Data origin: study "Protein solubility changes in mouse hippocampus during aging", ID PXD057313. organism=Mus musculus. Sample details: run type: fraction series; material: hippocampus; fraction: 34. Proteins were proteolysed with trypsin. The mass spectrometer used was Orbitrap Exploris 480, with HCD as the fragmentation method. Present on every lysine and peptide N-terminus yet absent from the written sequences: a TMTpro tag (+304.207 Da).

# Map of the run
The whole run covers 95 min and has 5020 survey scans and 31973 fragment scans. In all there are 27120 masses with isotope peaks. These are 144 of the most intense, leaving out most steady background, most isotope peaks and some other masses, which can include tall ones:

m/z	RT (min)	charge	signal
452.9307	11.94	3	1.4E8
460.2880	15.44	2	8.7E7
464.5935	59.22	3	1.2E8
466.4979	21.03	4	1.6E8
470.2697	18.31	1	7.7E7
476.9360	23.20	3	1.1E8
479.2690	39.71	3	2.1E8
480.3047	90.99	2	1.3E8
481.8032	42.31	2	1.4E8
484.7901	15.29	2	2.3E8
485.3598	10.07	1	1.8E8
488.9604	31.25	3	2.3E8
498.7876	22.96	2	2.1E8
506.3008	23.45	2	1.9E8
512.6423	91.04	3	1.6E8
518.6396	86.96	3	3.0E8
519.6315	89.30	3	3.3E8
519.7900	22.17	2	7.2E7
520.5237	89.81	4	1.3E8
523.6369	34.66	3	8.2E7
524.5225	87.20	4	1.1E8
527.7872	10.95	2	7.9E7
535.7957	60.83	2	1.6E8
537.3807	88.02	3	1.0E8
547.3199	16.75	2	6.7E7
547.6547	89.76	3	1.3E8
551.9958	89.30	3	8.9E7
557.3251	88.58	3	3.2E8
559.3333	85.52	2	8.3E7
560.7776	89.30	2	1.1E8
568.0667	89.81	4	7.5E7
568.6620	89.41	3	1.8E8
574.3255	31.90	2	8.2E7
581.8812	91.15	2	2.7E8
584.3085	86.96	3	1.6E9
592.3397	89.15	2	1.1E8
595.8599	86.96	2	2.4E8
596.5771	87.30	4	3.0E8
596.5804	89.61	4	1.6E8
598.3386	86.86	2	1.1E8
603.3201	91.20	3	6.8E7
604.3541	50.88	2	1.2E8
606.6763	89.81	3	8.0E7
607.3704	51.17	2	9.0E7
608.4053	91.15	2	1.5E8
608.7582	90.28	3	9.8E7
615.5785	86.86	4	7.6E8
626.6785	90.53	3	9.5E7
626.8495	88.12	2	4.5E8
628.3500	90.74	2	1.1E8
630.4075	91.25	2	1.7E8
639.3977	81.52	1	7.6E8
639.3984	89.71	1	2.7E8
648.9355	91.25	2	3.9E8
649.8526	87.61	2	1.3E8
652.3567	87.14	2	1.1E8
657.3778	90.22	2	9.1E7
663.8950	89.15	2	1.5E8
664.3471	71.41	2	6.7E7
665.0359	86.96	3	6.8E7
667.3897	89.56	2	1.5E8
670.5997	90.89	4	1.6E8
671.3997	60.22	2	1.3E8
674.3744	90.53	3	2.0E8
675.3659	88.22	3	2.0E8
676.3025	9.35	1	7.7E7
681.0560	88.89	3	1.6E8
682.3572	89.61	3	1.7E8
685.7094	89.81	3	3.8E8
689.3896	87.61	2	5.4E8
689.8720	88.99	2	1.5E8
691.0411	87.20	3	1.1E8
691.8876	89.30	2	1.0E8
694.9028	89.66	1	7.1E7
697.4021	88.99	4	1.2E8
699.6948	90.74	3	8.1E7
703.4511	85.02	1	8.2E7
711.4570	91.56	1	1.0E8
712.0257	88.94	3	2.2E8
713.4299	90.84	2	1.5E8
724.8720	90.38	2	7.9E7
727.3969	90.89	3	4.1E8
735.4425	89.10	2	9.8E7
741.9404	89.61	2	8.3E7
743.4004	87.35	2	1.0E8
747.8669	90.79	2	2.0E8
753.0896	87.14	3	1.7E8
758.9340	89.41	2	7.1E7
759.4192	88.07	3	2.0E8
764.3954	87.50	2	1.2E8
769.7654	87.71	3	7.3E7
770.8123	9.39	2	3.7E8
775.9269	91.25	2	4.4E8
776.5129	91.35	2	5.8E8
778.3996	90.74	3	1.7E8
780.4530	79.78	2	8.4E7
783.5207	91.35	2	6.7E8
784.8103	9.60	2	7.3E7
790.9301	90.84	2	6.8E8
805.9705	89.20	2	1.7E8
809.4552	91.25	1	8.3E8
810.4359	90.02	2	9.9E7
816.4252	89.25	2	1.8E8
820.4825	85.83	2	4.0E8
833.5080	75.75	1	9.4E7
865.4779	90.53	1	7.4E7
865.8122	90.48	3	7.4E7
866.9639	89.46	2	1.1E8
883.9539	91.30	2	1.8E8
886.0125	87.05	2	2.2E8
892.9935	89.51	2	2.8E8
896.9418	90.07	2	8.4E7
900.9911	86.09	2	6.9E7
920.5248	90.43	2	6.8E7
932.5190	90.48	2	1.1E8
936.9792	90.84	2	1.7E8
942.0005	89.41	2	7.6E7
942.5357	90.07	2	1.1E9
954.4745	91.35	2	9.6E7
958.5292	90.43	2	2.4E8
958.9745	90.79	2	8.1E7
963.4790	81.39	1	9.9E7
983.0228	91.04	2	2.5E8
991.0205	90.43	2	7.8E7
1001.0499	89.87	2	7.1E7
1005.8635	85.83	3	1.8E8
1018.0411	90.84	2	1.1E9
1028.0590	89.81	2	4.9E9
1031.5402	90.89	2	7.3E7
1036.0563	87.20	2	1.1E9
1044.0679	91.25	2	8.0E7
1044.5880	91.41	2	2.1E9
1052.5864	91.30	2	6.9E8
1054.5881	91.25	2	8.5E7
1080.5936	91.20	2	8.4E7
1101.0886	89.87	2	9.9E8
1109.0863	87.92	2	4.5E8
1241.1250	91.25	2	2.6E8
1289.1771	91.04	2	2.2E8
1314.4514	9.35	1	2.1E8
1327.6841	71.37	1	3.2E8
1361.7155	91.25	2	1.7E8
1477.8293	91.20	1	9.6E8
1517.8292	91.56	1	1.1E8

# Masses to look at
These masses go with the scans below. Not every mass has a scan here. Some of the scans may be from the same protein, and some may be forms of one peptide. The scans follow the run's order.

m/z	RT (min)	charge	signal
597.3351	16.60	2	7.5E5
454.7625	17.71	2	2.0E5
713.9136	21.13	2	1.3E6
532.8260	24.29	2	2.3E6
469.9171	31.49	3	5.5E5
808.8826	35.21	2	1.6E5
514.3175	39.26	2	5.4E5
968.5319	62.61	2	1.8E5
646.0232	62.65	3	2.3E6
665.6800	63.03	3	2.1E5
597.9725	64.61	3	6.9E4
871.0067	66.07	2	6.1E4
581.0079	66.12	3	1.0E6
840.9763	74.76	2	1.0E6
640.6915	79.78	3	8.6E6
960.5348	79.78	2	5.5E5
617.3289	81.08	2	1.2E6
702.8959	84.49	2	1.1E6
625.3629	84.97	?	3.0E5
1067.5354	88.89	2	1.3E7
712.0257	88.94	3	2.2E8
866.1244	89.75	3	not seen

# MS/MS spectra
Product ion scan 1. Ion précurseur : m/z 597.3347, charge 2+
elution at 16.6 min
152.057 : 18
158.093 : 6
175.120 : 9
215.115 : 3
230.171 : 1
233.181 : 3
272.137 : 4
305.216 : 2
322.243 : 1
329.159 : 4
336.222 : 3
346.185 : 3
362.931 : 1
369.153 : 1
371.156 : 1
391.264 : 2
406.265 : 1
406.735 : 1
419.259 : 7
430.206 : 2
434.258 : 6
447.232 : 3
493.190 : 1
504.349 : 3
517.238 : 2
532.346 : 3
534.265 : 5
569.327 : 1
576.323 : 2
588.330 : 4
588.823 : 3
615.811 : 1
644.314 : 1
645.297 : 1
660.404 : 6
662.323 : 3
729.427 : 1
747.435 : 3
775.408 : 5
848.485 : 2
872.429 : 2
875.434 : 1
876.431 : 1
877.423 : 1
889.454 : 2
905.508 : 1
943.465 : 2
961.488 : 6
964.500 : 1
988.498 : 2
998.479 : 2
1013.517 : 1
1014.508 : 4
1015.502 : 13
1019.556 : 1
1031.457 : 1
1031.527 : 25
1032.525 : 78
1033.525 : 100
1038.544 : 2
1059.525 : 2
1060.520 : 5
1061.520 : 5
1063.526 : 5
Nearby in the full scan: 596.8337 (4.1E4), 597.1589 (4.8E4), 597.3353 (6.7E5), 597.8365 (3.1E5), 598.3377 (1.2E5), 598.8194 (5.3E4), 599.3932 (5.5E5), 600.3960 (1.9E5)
ID: NLQSTGGGR 0.99
Protein: Glutamate receptor (Grin1, A2AI20)
Fragment matches:
y1-NH3	158.093
y1	175.120
y2-NH3	215.115
y3-NH3	272.137
intact tag	305.216
y4-NH3	329.159
y4	346.185
a1	391.264
b1	419.259
y5-NH3	430.206
y5	447.232
a2	504.349
y6-NH3	517.238
b2	532.346
y6	534.265
prec-H2O++	588.330
prec-NH3++	588.823
y7-H2O	644.314
y7-NH3	645.297
b3	660.404
y7	662.323
b4-H2O	729.427
b4	747.435
y8	775.408
b5	848.485
b6	905.508
b8	1019.556

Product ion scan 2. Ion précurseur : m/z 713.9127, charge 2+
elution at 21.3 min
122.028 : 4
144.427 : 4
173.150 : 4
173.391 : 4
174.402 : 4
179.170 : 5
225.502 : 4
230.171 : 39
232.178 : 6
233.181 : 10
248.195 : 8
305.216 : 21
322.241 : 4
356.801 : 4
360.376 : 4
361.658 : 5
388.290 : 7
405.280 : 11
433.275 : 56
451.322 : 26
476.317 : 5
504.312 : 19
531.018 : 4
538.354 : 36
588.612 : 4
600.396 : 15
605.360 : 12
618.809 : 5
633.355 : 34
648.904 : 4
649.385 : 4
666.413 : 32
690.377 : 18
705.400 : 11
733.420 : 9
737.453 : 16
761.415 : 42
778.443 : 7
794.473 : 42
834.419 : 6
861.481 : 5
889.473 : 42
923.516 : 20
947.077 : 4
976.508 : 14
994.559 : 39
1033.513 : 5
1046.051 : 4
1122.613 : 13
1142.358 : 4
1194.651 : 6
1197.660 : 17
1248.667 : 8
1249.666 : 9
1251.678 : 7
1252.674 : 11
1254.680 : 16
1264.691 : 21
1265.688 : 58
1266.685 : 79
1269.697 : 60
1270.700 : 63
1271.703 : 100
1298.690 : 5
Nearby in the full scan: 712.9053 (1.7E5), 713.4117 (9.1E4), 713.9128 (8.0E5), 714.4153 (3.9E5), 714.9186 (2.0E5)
ID: QAEGAQSK 0.99
Protein: Phosphatidylinositol 4-phosphate 5-kinase type-1 gamma (Pip5k1c, O70161)
Fragment matches:
intact tag	305.216
a1	405.280
b1	433.275
y1	451.322
a2	476.317
b2	504.312
y2	538.354
a3	605.360
b3	633.355
y3-NH3	649.385
y3	666.413
b4	690.377
prec-NH3++	705.400
a5	733.420
y4	737.453
b5	761.415
y5	794.473
a6	861.481
b6	889.473
y6	923.516
b7	976.508
y7	994.559

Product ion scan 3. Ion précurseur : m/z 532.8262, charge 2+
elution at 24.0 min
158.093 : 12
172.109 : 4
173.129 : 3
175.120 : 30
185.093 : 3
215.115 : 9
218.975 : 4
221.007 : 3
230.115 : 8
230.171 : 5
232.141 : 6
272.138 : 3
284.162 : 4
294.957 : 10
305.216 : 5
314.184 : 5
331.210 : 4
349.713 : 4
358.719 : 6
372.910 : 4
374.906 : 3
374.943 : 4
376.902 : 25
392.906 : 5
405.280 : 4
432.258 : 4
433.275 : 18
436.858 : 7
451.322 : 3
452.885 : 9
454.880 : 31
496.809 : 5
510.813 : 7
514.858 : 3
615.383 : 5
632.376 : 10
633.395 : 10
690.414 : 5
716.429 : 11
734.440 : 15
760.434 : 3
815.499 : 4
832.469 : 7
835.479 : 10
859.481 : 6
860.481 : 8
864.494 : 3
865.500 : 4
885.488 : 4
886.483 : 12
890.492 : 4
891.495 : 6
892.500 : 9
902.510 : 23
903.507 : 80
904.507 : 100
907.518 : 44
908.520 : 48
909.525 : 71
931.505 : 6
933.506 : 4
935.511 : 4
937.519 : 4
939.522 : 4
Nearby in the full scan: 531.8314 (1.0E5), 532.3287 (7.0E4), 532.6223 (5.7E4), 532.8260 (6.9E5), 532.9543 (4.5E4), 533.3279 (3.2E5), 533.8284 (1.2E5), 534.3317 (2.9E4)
ID: QVTTVGR 0.95
Protein: Large neutral amino acids transporter small subunit 4 (Slc43a2, Q8CGA3)
Fragment matches:
y1-NH3	158.093
y1	175.120
y2-NH3	215.115
y2	232.141
intact tag	305.216
y3-NH3	314.184
y3	331.210
a1	405.280
y4	432.258
b1	433.275
b3-H2O	615.383
y6	632.376
b3	633.395
b4-H2O	716.429
b4	734.440
b5-H2O	815.499

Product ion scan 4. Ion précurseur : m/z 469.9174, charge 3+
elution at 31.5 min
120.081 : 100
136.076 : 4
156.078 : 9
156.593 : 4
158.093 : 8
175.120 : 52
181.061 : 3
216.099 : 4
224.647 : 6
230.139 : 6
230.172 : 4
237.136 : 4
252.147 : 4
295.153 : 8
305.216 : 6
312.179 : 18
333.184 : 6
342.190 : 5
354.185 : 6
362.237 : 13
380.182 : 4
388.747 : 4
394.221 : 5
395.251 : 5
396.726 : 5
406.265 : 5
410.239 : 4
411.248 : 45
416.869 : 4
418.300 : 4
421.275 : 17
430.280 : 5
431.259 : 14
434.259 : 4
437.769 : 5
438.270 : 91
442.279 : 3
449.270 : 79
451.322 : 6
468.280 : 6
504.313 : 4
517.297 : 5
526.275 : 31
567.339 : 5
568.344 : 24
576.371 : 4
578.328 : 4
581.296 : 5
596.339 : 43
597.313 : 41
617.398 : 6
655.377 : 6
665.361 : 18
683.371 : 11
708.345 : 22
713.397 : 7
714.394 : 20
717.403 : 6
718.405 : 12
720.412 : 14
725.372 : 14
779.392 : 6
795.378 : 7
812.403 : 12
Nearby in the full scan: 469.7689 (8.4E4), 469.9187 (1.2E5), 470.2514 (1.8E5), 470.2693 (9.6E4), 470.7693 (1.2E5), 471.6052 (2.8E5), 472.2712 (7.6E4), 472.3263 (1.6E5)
ID: GSFSQADVHR 0.99
Protein: Transcription factor p65 (Rela, Q04207)
Fragment matches:
immonium F	120.081
y2++	156.593
y1-NH3	158.093
y1	175.120
internal SQ	216.099
internal VH	237.136
y2-NH3	295.153
intact tag	305.216
y2	312.179
y6-H2O++	354.185
b1	362.237
y3-NH3	394.221
y3	411.248
a2	421.275
b2-H2O	431.259
b2	449.270
y4	526.275
a3	568.344
b3-H2O	578.328
b3	596.339
y5	597.313
a4	655.377
b4-H2O	665.361
b4	683.371
y6-NH3	708.345
y6	725.372
y7-NH3	795.378
y7	812.403

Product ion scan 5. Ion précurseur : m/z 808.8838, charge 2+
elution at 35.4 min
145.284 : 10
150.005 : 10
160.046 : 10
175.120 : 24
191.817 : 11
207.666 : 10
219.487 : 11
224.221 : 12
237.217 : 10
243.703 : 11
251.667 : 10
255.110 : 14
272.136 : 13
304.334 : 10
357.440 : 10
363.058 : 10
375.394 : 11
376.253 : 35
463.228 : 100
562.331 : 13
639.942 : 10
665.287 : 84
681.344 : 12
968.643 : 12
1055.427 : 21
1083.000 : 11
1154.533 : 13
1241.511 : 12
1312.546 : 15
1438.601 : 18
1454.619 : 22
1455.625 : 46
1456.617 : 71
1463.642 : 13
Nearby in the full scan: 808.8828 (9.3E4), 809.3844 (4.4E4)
ID: AWSSTDSDSSNR 0.90
Protein: cAMP-regulated phosphoprotein 21 (Arpp21, Q9DCB4)
Fragment matches:
y1	175.120
y2-NH3	272.136
b1	376.253
y4	463.228
b2	562.331
y6	665.287
y10	1055.427
b8	1154.533
y11	1241.511

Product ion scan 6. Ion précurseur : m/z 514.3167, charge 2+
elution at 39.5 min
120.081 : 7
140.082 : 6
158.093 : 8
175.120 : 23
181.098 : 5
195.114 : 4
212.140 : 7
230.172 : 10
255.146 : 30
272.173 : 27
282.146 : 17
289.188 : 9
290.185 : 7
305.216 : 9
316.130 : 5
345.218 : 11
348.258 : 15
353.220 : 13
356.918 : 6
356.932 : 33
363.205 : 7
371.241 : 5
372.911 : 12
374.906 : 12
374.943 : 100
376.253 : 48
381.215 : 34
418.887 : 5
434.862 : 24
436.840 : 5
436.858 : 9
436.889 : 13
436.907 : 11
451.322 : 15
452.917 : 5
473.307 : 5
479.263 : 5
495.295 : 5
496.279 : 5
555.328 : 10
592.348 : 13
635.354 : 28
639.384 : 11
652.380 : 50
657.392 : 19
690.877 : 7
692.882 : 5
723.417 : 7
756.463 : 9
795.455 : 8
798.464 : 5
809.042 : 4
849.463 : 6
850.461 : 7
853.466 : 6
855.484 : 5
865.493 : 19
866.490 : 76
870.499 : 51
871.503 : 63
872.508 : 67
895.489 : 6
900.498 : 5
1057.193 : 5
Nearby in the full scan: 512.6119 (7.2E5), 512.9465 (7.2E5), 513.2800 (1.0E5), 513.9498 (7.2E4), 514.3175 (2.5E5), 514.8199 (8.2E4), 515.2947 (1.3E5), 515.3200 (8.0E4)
ID: APPSVPR 0.98
Protein: Dynamin 3 (Dnm3, E0CXZ8)
Fragment matches:
y1-NH3	158.093
y1	175.120
y2-NH3	255.146
y2	272.173
internal PPS	282.146
intact tag	305.216
a1	348.258
y3	371.241
b1	376.253
internal PPSV	381.215
b2	473.307
y5	555.328
y6-NH3	635.354
b4-H2O	639.384
y6	652.380
b4	657.392
b5	756.463

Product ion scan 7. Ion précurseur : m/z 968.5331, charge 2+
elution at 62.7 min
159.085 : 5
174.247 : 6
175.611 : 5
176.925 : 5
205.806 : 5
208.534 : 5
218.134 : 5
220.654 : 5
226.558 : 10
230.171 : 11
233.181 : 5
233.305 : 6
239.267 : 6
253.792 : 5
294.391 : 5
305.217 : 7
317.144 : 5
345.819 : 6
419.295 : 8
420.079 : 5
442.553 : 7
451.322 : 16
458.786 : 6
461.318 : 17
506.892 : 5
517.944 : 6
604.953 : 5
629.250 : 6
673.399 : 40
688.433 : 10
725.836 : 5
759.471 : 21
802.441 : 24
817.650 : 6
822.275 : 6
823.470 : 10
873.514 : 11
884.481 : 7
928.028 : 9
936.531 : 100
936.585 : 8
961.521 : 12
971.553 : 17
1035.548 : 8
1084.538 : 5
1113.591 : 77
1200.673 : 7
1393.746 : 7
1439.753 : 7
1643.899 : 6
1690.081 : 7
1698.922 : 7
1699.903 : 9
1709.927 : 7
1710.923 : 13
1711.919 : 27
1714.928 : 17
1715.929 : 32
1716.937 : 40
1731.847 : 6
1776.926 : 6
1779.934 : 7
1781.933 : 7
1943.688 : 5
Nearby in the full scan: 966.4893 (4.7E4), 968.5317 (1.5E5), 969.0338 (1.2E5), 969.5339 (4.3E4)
ID: RPDEVPDAGPM[Oxidation]K 0.98
Protein: Isoform 3 of Neuroplastin (Nptn, P97300-3)
Fragment matches:
intact tag	305.217
y1	451.322
b1	461.318
b3	673.399
y4-CH4SO	688.433
y5-CH4SO	759.471
b4	802.441
y5	823.470
b5-NH3	884.481
prec-CH4SO++	936.531
y7-CH4SO	971.553
y7	1035.548
b7	1113.591

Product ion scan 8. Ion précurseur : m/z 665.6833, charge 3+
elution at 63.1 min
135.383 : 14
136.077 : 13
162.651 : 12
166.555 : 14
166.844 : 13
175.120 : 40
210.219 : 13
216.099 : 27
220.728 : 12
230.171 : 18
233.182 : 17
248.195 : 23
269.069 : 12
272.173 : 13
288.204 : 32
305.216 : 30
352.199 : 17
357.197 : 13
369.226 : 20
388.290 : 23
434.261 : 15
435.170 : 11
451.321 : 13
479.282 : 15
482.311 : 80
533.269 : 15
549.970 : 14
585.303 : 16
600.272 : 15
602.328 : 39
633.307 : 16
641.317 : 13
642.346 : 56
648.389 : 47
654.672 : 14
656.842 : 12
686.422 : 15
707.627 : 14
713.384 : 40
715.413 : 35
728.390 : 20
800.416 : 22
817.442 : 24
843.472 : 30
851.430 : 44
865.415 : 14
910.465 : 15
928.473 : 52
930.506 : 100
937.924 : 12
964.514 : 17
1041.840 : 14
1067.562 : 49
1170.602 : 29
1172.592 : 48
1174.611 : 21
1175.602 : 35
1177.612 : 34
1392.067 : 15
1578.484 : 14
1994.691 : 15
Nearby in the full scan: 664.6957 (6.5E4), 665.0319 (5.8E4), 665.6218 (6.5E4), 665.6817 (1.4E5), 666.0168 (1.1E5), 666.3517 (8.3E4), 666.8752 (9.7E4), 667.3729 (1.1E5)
ID: SSYASQHSQLGQELR 0.99
Protein: Plakophilin-4 (Pkp4, Q68FH0)
Fragment matches:
immonium Y	136.077
y1	175.120
internal SQ	216.099
y2	288.204
intact tag	305.216
b2	479.282
b7++	533.269
y5-NH3	585.303
y5	602.328
b3	642.346
b4	713.384
y6	715.413
b5	800.416
y7	843.472
b6-H2O	910.465
b6	928.473
y8	930.506
y9	1067.562
y10-H2O	1177.612

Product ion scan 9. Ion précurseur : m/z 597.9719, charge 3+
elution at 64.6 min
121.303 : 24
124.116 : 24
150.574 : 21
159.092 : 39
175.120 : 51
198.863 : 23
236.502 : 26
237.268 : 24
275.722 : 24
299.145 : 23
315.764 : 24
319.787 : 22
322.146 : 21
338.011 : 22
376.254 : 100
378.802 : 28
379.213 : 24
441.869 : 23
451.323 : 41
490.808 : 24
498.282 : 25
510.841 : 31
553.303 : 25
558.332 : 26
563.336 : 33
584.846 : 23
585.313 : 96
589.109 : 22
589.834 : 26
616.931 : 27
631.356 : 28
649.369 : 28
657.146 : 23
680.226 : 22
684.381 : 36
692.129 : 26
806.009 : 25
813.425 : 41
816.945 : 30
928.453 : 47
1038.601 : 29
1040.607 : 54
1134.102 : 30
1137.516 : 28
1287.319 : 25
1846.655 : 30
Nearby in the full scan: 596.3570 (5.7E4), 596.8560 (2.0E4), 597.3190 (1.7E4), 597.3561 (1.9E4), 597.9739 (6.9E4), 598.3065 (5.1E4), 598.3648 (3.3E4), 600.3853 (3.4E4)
ID: AWSSQDEVSSHVR 0.99
Protein: Pleckstrin homology domain-containing family G member 3 (Plekhg3, Q4VAC9)
Fragment matches:
immonium W	159.092
y1	175.120
b1	376.254
y4	498.282
y5	585.313
b3-H2O	631.356
b3	649.369
y6	684.381
y7	813.425
y8	928.453

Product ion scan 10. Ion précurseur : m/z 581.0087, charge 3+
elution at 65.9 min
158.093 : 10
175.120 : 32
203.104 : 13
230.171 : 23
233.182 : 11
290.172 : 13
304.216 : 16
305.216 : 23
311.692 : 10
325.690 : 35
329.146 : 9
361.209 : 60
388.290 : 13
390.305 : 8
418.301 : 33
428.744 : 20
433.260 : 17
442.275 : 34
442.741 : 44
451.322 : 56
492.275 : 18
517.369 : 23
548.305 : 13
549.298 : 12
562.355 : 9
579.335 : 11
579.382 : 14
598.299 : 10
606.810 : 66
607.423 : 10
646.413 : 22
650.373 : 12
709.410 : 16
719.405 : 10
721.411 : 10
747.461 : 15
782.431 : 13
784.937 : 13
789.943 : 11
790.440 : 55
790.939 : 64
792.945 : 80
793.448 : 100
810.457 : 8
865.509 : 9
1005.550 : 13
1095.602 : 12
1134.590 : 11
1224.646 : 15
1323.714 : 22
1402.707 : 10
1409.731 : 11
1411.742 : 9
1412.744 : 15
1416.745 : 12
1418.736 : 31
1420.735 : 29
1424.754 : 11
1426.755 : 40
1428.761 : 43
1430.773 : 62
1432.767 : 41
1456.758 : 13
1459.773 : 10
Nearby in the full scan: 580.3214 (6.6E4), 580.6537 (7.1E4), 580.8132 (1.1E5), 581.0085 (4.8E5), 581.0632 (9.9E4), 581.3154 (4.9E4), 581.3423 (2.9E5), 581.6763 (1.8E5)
ID: LVETEEEKR 0.99
Protein: Isoform 3 of Rab GTPase-activating protein 1-like (Rabgap1l, A6H6A9-3) (or a close relative)
Fragment matches:
y1-NH3	158.093
y1	175.120
y2++	304.216
intact tag	305.216
a1	390.305
b1	418.301
y4++	433.260
b2	517.369
y6++	548.305
y2	607.423
b3	646.413
b4	747.461
y4	865.509
b6	1005.550
y6	1095.602
b7	1134.590
y7	1224.646
y8	1323.714

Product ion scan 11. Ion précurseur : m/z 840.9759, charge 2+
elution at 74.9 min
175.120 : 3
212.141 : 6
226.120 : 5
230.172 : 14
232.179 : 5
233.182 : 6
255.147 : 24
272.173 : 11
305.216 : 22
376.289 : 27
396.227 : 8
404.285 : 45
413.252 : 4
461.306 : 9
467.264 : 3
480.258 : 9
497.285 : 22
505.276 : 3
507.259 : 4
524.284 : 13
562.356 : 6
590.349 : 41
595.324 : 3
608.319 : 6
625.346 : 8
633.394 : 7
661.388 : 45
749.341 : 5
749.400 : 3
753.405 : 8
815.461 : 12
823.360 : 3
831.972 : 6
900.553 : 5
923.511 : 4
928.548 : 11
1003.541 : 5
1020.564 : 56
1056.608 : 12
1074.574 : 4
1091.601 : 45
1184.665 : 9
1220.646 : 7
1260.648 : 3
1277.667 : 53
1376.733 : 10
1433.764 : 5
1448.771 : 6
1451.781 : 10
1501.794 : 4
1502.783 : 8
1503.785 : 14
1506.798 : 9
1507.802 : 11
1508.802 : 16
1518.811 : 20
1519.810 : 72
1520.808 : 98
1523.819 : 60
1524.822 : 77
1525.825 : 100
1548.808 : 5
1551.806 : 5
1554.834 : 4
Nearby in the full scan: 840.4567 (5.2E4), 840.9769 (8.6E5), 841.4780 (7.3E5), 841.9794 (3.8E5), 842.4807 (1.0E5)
ID: VGEAPGLQQPQPR 0.99
Protein: Tyrosine-protein kinase ABL2 (Abl2, Q4JIM5)
Fragment matches:
y1	175.120
internal QP	226.120
y2-NH3	255.147
y2	272.173
intact tag	305.216
a1	376.289
internal PGLQ	396.227
b1	404.285
b2	461.306
internal LQQP	467.264
y4-NH3	480.258
y4	497.285
internal PGLQQ	524.284
a3	562.356
b3	590.349
y5-NH3	608.319
y5	625.346
a4	633.394
b4	661.388
y6	753.405
b6	815.461
prec-H2O++	831.972
a7	900.553
y8	923.511
b7	928.548
y9-NH3	1003.541
y9	1020.564
b8	1056.608
y10-NH3	1074.574
y10	1091.601
b9	1184.665
y11	1220.646
y12-NH3	1260.648
y12	1277.667

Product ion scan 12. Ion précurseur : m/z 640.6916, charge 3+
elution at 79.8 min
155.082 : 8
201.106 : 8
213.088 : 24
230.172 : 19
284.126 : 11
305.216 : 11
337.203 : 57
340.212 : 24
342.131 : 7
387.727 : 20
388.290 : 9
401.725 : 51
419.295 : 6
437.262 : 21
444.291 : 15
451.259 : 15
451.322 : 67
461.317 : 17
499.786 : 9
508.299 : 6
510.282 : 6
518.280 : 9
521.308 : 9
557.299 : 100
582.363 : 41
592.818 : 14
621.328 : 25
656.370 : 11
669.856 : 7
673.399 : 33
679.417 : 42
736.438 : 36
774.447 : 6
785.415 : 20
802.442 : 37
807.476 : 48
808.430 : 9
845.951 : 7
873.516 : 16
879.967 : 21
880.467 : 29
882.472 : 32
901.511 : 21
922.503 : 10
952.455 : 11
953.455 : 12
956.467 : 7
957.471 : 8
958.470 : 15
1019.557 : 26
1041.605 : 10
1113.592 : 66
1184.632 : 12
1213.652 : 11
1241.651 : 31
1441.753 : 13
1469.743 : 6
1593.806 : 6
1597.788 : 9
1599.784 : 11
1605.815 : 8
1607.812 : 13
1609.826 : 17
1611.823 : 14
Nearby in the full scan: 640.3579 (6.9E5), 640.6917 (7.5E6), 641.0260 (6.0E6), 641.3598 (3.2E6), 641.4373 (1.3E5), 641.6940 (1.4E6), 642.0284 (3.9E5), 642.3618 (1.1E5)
Compared with scan 7, the neutral mass is about 16.00 Da lighter. Shared peaks include that scan's b1, b3, b4, b7 and y1. Shifted by that mass: scan 7's y5 to 807.476, y7 to 1019.557.
ID: RPDEVPDAGPMK 0.99
Protein: Isoform 3 of Neuroplastin (Nptn, P97300-3)
Fragment matches:
internal GP	155.082
internal PD	213.088
internal PDA	284.126
intact tag	305.216
b3++	337.203
y3++	340.212
internal PDE	342.131
b4++	401.725
b5++	451.259
y1	451.322
b1	461.317
b6++	499.786
y7++	510.282
b7++	557.299
y2	582.363
b8++	592.818
b9++	621.328
b3-NH3	656.370
b10++	669.856
b3	673.399
y3	679.417
y4	736.438
a4	774.447
b4-NH3	785.415
b4	802.442
y5	807.476
a5	873.516
b5	901.511
y6	922.503
y7	1019.557
b7	1113.592
b8	1184.632
a9	1213.652
b9	1241.651
a11	1441.753
b11	1469.743

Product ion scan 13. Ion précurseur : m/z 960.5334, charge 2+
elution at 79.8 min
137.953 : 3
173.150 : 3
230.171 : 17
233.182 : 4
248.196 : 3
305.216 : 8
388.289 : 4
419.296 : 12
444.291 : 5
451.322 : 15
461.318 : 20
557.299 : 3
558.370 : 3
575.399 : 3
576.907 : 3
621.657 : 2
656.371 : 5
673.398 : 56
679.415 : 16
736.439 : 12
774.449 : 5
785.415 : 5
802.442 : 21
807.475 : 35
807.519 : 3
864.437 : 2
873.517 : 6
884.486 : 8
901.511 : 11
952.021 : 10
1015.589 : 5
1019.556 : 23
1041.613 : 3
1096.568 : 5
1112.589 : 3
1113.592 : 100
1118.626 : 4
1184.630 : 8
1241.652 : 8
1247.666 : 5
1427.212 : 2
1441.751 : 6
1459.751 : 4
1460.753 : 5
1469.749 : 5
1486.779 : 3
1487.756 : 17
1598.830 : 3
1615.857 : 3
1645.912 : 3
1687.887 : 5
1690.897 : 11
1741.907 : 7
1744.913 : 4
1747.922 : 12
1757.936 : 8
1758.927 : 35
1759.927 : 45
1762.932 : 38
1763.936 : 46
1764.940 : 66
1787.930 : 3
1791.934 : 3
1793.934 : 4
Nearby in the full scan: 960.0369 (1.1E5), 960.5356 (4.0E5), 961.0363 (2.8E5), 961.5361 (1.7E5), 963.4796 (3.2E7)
Same neutral mass as scan 12, at another charge and at about the same time. The peaks in common include scan 12's b8, b9, b11, y1, y3, y4, y5 and y7.
ID: RPDEVPDAGPMK 0.99
Protein: Isoform 3 of Neuroplastin (Nptn, P97300-3)
Fragment matches:
intact tag	305.216
y1	451.322
b1	461.318
b7++	557.299
b2	558.370
b3-NH3	656.371
b3	673.398
y3	679.415
y4	736.439
a4	774.449
b4-NH3	785.415
b4	802.442
y5	807.475
a5	873.517
b5-NH3	884.486
b5	901.511
prec-NH3++	952.021
y7	1019.556
b7-NH3	1096.568
b7	1113.592
y8	1118.626
b8	1184.630
b9	1241.652
y9	1247.666
y11-H2O	1441.751
y11	1459.751
y11 13C	1460.753
b11	1469.749

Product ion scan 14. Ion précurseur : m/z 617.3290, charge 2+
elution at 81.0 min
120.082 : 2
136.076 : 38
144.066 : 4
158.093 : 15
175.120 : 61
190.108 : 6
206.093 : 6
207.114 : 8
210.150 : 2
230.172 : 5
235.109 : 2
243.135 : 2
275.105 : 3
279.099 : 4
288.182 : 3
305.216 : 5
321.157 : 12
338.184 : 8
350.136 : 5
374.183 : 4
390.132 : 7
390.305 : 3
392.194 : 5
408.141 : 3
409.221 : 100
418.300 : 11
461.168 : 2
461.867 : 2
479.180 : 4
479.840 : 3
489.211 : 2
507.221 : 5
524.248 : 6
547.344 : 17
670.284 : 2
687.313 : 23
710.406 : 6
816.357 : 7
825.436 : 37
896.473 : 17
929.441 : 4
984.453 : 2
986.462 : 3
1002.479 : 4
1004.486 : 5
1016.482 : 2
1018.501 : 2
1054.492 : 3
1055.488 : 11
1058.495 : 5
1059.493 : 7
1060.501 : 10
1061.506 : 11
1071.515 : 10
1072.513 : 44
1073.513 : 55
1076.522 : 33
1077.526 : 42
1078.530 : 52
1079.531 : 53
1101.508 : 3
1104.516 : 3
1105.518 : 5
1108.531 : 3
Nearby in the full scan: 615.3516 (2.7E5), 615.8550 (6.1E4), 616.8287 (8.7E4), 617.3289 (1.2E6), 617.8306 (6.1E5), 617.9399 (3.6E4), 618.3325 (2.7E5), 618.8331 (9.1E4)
ID: LEYDAYR 0.99
Protein: Arfaptin-2 (Arfip2, Q8K221)
Fragment matches:
immonium Y	136.076
y1-NH3	158.093
y1	175.120
internal AY-CO	207.114
internal AY	235.109
internal YD	279.099
intact tag	305.216
y2-NH3	321.157
y2	338.184
internal YDA	350.136
internal EYD-H2O	390.132
a1	390.305
y3-NH3	392.194
internal EYD	408.141
y3	409.221
b1	418.300
internal EYDA	479.180
y4-NH3	507.221
y4	524.248
b2	547.344
y5-NH3	670.284
y5	687.313
b3	710.406
y6	816.357
b4	825.436
b5	896.473

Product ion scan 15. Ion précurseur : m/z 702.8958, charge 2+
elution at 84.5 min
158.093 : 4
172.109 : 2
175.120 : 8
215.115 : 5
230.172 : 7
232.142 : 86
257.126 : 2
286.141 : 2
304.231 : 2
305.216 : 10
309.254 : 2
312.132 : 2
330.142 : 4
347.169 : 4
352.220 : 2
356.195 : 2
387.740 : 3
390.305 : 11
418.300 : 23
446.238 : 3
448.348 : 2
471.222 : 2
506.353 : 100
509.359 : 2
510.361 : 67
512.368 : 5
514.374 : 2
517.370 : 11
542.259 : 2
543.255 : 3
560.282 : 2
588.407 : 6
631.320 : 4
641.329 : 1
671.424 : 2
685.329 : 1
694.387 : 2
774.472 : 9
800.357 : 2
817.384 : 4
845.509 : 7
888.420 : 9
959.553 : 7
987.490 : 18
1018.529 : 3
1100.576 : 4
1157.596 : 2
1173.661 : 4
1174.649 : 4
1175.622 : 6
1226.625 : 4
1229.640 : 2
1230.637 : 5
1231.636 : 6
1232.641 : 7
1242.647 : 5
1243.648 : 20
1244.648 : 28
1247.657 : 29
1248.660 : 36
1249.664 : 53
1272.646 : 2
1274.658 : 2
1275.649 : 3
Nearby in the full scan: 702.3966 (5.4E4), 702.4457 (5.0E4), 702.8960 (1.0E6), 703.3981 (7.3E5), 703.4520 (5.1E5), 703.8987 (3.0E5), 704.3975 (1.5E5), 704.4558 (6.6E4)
ID: IVADAANVDGR 0.99
Protein: von Willebrand factor A domain-containing protein 8 (Vwa8, Q8CC88)
Fragment matches:
y1-NH3	158.093
y1	175.120
y2-NH3	215.115
y2	232.142
internal AAN	257.126
internal VAD	286.141
intact tag	305.216
y3-NH3	330.142
y3	347.169
internal AANV	356.195
a1	390.305
b1	418.300
y4	446.238
b2	517.370
y5-NH3	543.255
y5	560.282
b3	588.407
y6	631.320
y7-NH3	685.329
prec-NH3++	694.387
b5	774.472
y8-NH3	800.357
y8	817.384
b6	845.509
y9	888.420
b7	959.553
y10	987.490

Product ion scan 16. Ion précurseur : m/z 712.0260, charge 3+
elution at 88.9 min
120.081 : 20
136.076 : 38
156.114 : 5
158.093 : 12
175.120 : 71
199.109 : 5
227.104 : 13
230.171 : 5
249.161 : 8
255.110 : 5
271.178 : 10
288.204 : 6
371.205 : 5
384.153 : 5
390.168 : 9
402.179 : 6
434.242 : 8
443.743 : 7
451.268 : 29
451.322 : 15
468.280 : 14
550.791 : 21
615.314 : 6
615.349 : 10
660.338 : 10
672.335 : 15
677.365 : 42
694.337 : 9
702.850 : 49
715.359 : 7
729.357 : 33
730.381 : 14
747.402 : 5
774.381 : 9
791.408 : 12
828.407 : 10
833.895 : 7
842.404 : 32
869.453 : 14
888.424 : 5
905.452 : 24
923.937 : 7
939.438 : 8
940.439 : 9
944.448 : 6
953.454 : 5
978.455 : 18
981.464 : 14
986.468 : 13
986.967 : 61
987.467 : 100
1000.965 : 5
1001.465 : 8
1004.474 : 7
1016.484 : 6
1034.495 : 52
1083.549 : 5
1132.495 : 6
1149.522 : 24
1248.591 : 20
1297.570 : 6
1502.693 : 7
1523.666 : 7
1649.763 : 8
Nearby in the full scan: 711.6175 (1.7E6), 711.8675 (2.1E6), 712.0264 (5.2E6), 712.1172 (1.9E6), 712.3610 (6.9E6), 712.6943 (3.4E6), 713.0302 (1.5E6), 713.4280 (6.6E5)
ID: YFDRVDENNPEYLR 0.99
Protein: Alpha-adducin (Add1, Q9QYC0)
Fragment matches:
immonium F	120.081
immonium Y	136.076
y1-NH3	158.093
y1	175.120
internal PE-CO	199.109
internal PE	227.104
y2-NH3	271.178
y2	288.204
internal DRV	371.205
internal PEY	390.168
y3-NH3	434.242
b4++	443.743
y3	451.268
b1	468.280
b6++	550.791
b7++	615.314
b2	615.349
y5-NH3	660.338
b8++	672.335
y5	677.365
y11-NH3++	694.337
y11++	702.850
b9++	729.357
b3	730.381
y6-NH3	774.381
y6	791.408
y13++	833.895
b11++	842.404
b4-NH3	869.453
y7-NH3	888.424
y7	905.452
b12++	923.937
y8-H2O	1016.484
y8	1034.495
b6-NH3	1083.549
y9-NH3	1132.495
y9	1149.522
y10	1248.591
y12-NH3	1502.693
y13-NH3	1649.763

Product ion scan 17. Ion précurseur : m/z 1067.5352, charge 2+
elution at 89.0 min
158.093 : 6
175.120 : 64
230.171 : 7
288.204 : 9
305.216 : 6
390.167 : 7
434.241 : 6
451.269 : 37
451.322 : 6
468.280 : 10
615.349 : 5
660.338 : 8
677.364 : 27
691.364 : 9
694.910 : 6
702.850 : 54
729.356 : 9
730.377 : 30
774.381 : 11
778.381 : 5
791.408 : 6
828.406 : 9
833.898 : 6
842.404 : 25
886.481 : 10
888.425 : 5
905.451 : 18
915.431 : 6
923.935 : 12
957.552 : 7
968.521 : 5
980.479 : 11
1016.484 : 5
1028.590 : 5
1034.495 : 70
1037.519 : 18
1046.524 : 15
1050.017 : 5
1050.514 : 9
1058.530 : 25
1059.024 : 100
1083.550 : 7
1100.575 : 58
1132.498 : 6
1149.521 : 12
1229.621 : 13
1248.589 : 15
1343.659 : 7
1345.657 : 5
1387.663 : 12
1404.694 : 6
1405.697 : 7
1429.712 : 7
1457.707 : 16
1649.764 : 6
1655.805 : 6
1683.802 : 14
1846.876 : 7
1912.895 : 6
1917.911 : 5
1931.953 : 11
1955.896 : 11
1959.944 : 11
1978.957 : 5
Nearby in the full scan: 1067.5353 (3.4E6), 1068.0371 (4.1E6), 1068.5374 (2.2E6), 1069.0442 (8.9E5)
The same neutral mass as scan 16, at another charge and at about the same time. Shared peaks include scan 16's y5, y6, y7, y8, y9, y10, y11++ and y13++.
ID: YFDRVDENNPEYLR 0.99
Protein: Alpha-adducin (Add1, Q9QYC0)
Fragment matches:
y1-NH3	158.093
y1	175.120
y2	288.204
intact tag	305.216
internal PEY	390.167
y3-NH3	434.241
y3	451.269
b1	468.280
b2	615.349
y5-NH3	660.338
y5	677.364
y11++	702.850
b9++	729.356
b3	730.377
y6-NH3	774.381
y6	791.408
y13++	833.898
b11++	842.404
b4	886.481
y7-NH3	888.425
y7	905.451
b12-NH3++	915.431
b12++	923.935
b5-NH3	968.521
b13++	980.479
y8-H2O	1016.484
y8	1034.495
prec-H2O++	1058.530
prec-NH3++	1059.024
b6-NH3	1083.550
b6	1100.575
y9-NH3	1132.498
y9	1149.521
b7	1229.621
y10	1248.589
b8	1343.659
y11-NH3	1387.663
y11	1404.694
y11 13C	1405.697
a9	1429.712
b9	1457.707
y13-NH3	1649.764
a11	1655.805
b11	1683.802
b12	1846.876
a13	1931.953
b13	1959.944

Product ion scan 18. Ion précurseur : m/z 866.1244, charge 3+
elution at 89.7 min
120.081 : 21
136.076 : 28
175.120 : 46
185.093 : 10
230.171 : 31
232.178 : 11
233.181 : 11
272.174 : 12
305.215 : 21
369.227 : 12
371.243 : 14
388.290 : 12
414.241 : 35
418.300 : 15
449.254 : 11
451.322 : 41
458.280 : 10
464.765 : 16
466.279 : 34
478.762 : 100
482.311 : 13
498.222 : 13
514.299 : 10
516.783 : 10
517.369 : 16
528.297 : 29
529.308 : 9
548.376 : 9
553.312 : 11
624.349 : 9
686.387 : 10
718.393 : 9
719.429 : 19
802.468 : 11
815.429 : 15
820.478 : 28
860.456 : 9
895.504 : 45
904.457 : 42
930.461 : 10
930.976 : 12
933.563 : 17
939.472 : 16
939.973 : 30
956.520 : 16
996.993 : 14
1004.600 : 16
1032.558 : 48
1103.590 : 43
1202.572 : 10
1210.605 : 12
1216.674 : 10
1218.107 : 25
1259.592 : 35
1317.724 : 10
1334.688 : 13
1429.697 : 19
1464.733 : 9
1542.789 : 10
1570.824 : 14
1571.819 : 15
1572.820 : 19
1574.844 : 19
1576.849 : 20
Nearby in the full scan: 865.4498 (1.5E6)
ID: LVSDTLAEESSQHGTLASPPPR 0.99
Protein: Zinc finger RNA binding protein 2 (Zfr2, E9Q5M4)
Fragment matches:
y1	175.120
y2	272.174
intact tag	305.215
y3	369.227
b1	418.300
y4-NH3	449.254
y4	466.279
y10++	516.783
b2	517.369
y5	553.312
y6	624.349
b4	719.429
b5-H2O	802.468
b5	820.478
prec-NH3+++	860.456
y9	895.504
b6	933.563
y18++	939.472
y18++ 13C	939.973
y19++	996.993
b7	1004.600
y10	1032.558
y13	1334.688

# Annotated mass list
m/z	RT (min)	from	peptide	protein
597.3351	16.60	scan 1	NLQSTGGGR	Grin1
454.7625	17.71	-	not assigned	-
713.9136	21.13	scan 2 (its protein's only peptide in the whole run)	QAEGAQSK	Pip5k1c (rests on one peptide)
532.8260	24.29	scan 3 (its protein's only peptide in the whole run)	QVTTVGR	Slc43a2 (rests on one peptide)
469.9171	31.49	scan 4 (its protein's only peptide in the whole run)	GSFSQADVHR	Rela (rests on one peptide)
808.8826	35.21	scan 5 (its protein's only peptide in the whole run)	AWSSTDSDSSNR	Arpp21 (rests on one peptide)
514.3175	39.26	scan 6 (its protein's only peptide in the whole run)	APPSVPR	Dnm3 (rests on one peptide)
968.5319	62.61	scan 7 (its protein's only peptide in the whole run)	RPDEVPDAGPM[Oxidation]K	Nptn (rests on one peptide)
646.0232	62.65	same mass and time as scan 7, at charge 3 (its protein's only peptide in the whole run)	RPDEVPDAGPM[Oxidation]K	Nptn (rests on one peptide)
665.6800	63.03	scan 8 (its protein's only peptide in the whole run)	SSYASQHSQLGQELR	Pkp4 (rests on one peptide)
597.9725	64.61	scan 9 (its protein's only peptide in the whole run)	AWSSQDEVSSHVR	Plekhg3 (rests on one peptide)
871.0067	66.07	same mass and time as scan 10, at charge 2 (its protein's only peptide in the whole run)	LVETEEEKR	Rabgap1l (or a close relative) (rests on one peptide)
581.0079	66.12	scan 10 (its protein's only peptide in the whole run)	LVETEEEKR	Rabgap1l (or a close relative) (rests on one peptide)
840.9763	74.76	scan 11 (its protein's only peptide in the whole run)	VGEAPGLQQPQPR	Abl2 (rests on one peptide)
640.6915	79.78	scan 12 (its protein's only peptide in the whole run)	RPDEVPDAGPMK	Nptn (rests on one peptide)
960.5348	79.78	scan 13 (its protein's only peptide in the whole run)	RPDEVPDAGPMK	Nptn (rests on one peptide)
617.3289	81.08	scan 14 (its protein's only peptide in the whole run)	LEYDAYR	Arfip2 (rests on one peptide)
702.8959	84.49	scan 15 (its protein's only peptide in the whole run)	IVADAANVDGR	Vwa8 (rests on one peptide)
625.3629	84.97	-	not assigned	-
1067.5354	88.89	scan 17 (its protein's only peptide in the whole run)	YFDRVDENNPEYLR	Add1 (rests on one peptide)
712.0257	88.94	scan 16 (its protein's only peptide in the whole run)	YFDRVDENNPEYLR	Add1 (rests on one peptide)
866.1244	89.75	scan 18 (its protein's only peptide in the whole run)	LVSDTLAEESSQHGTLASPPPR	Zfr2 (rests on one peptide)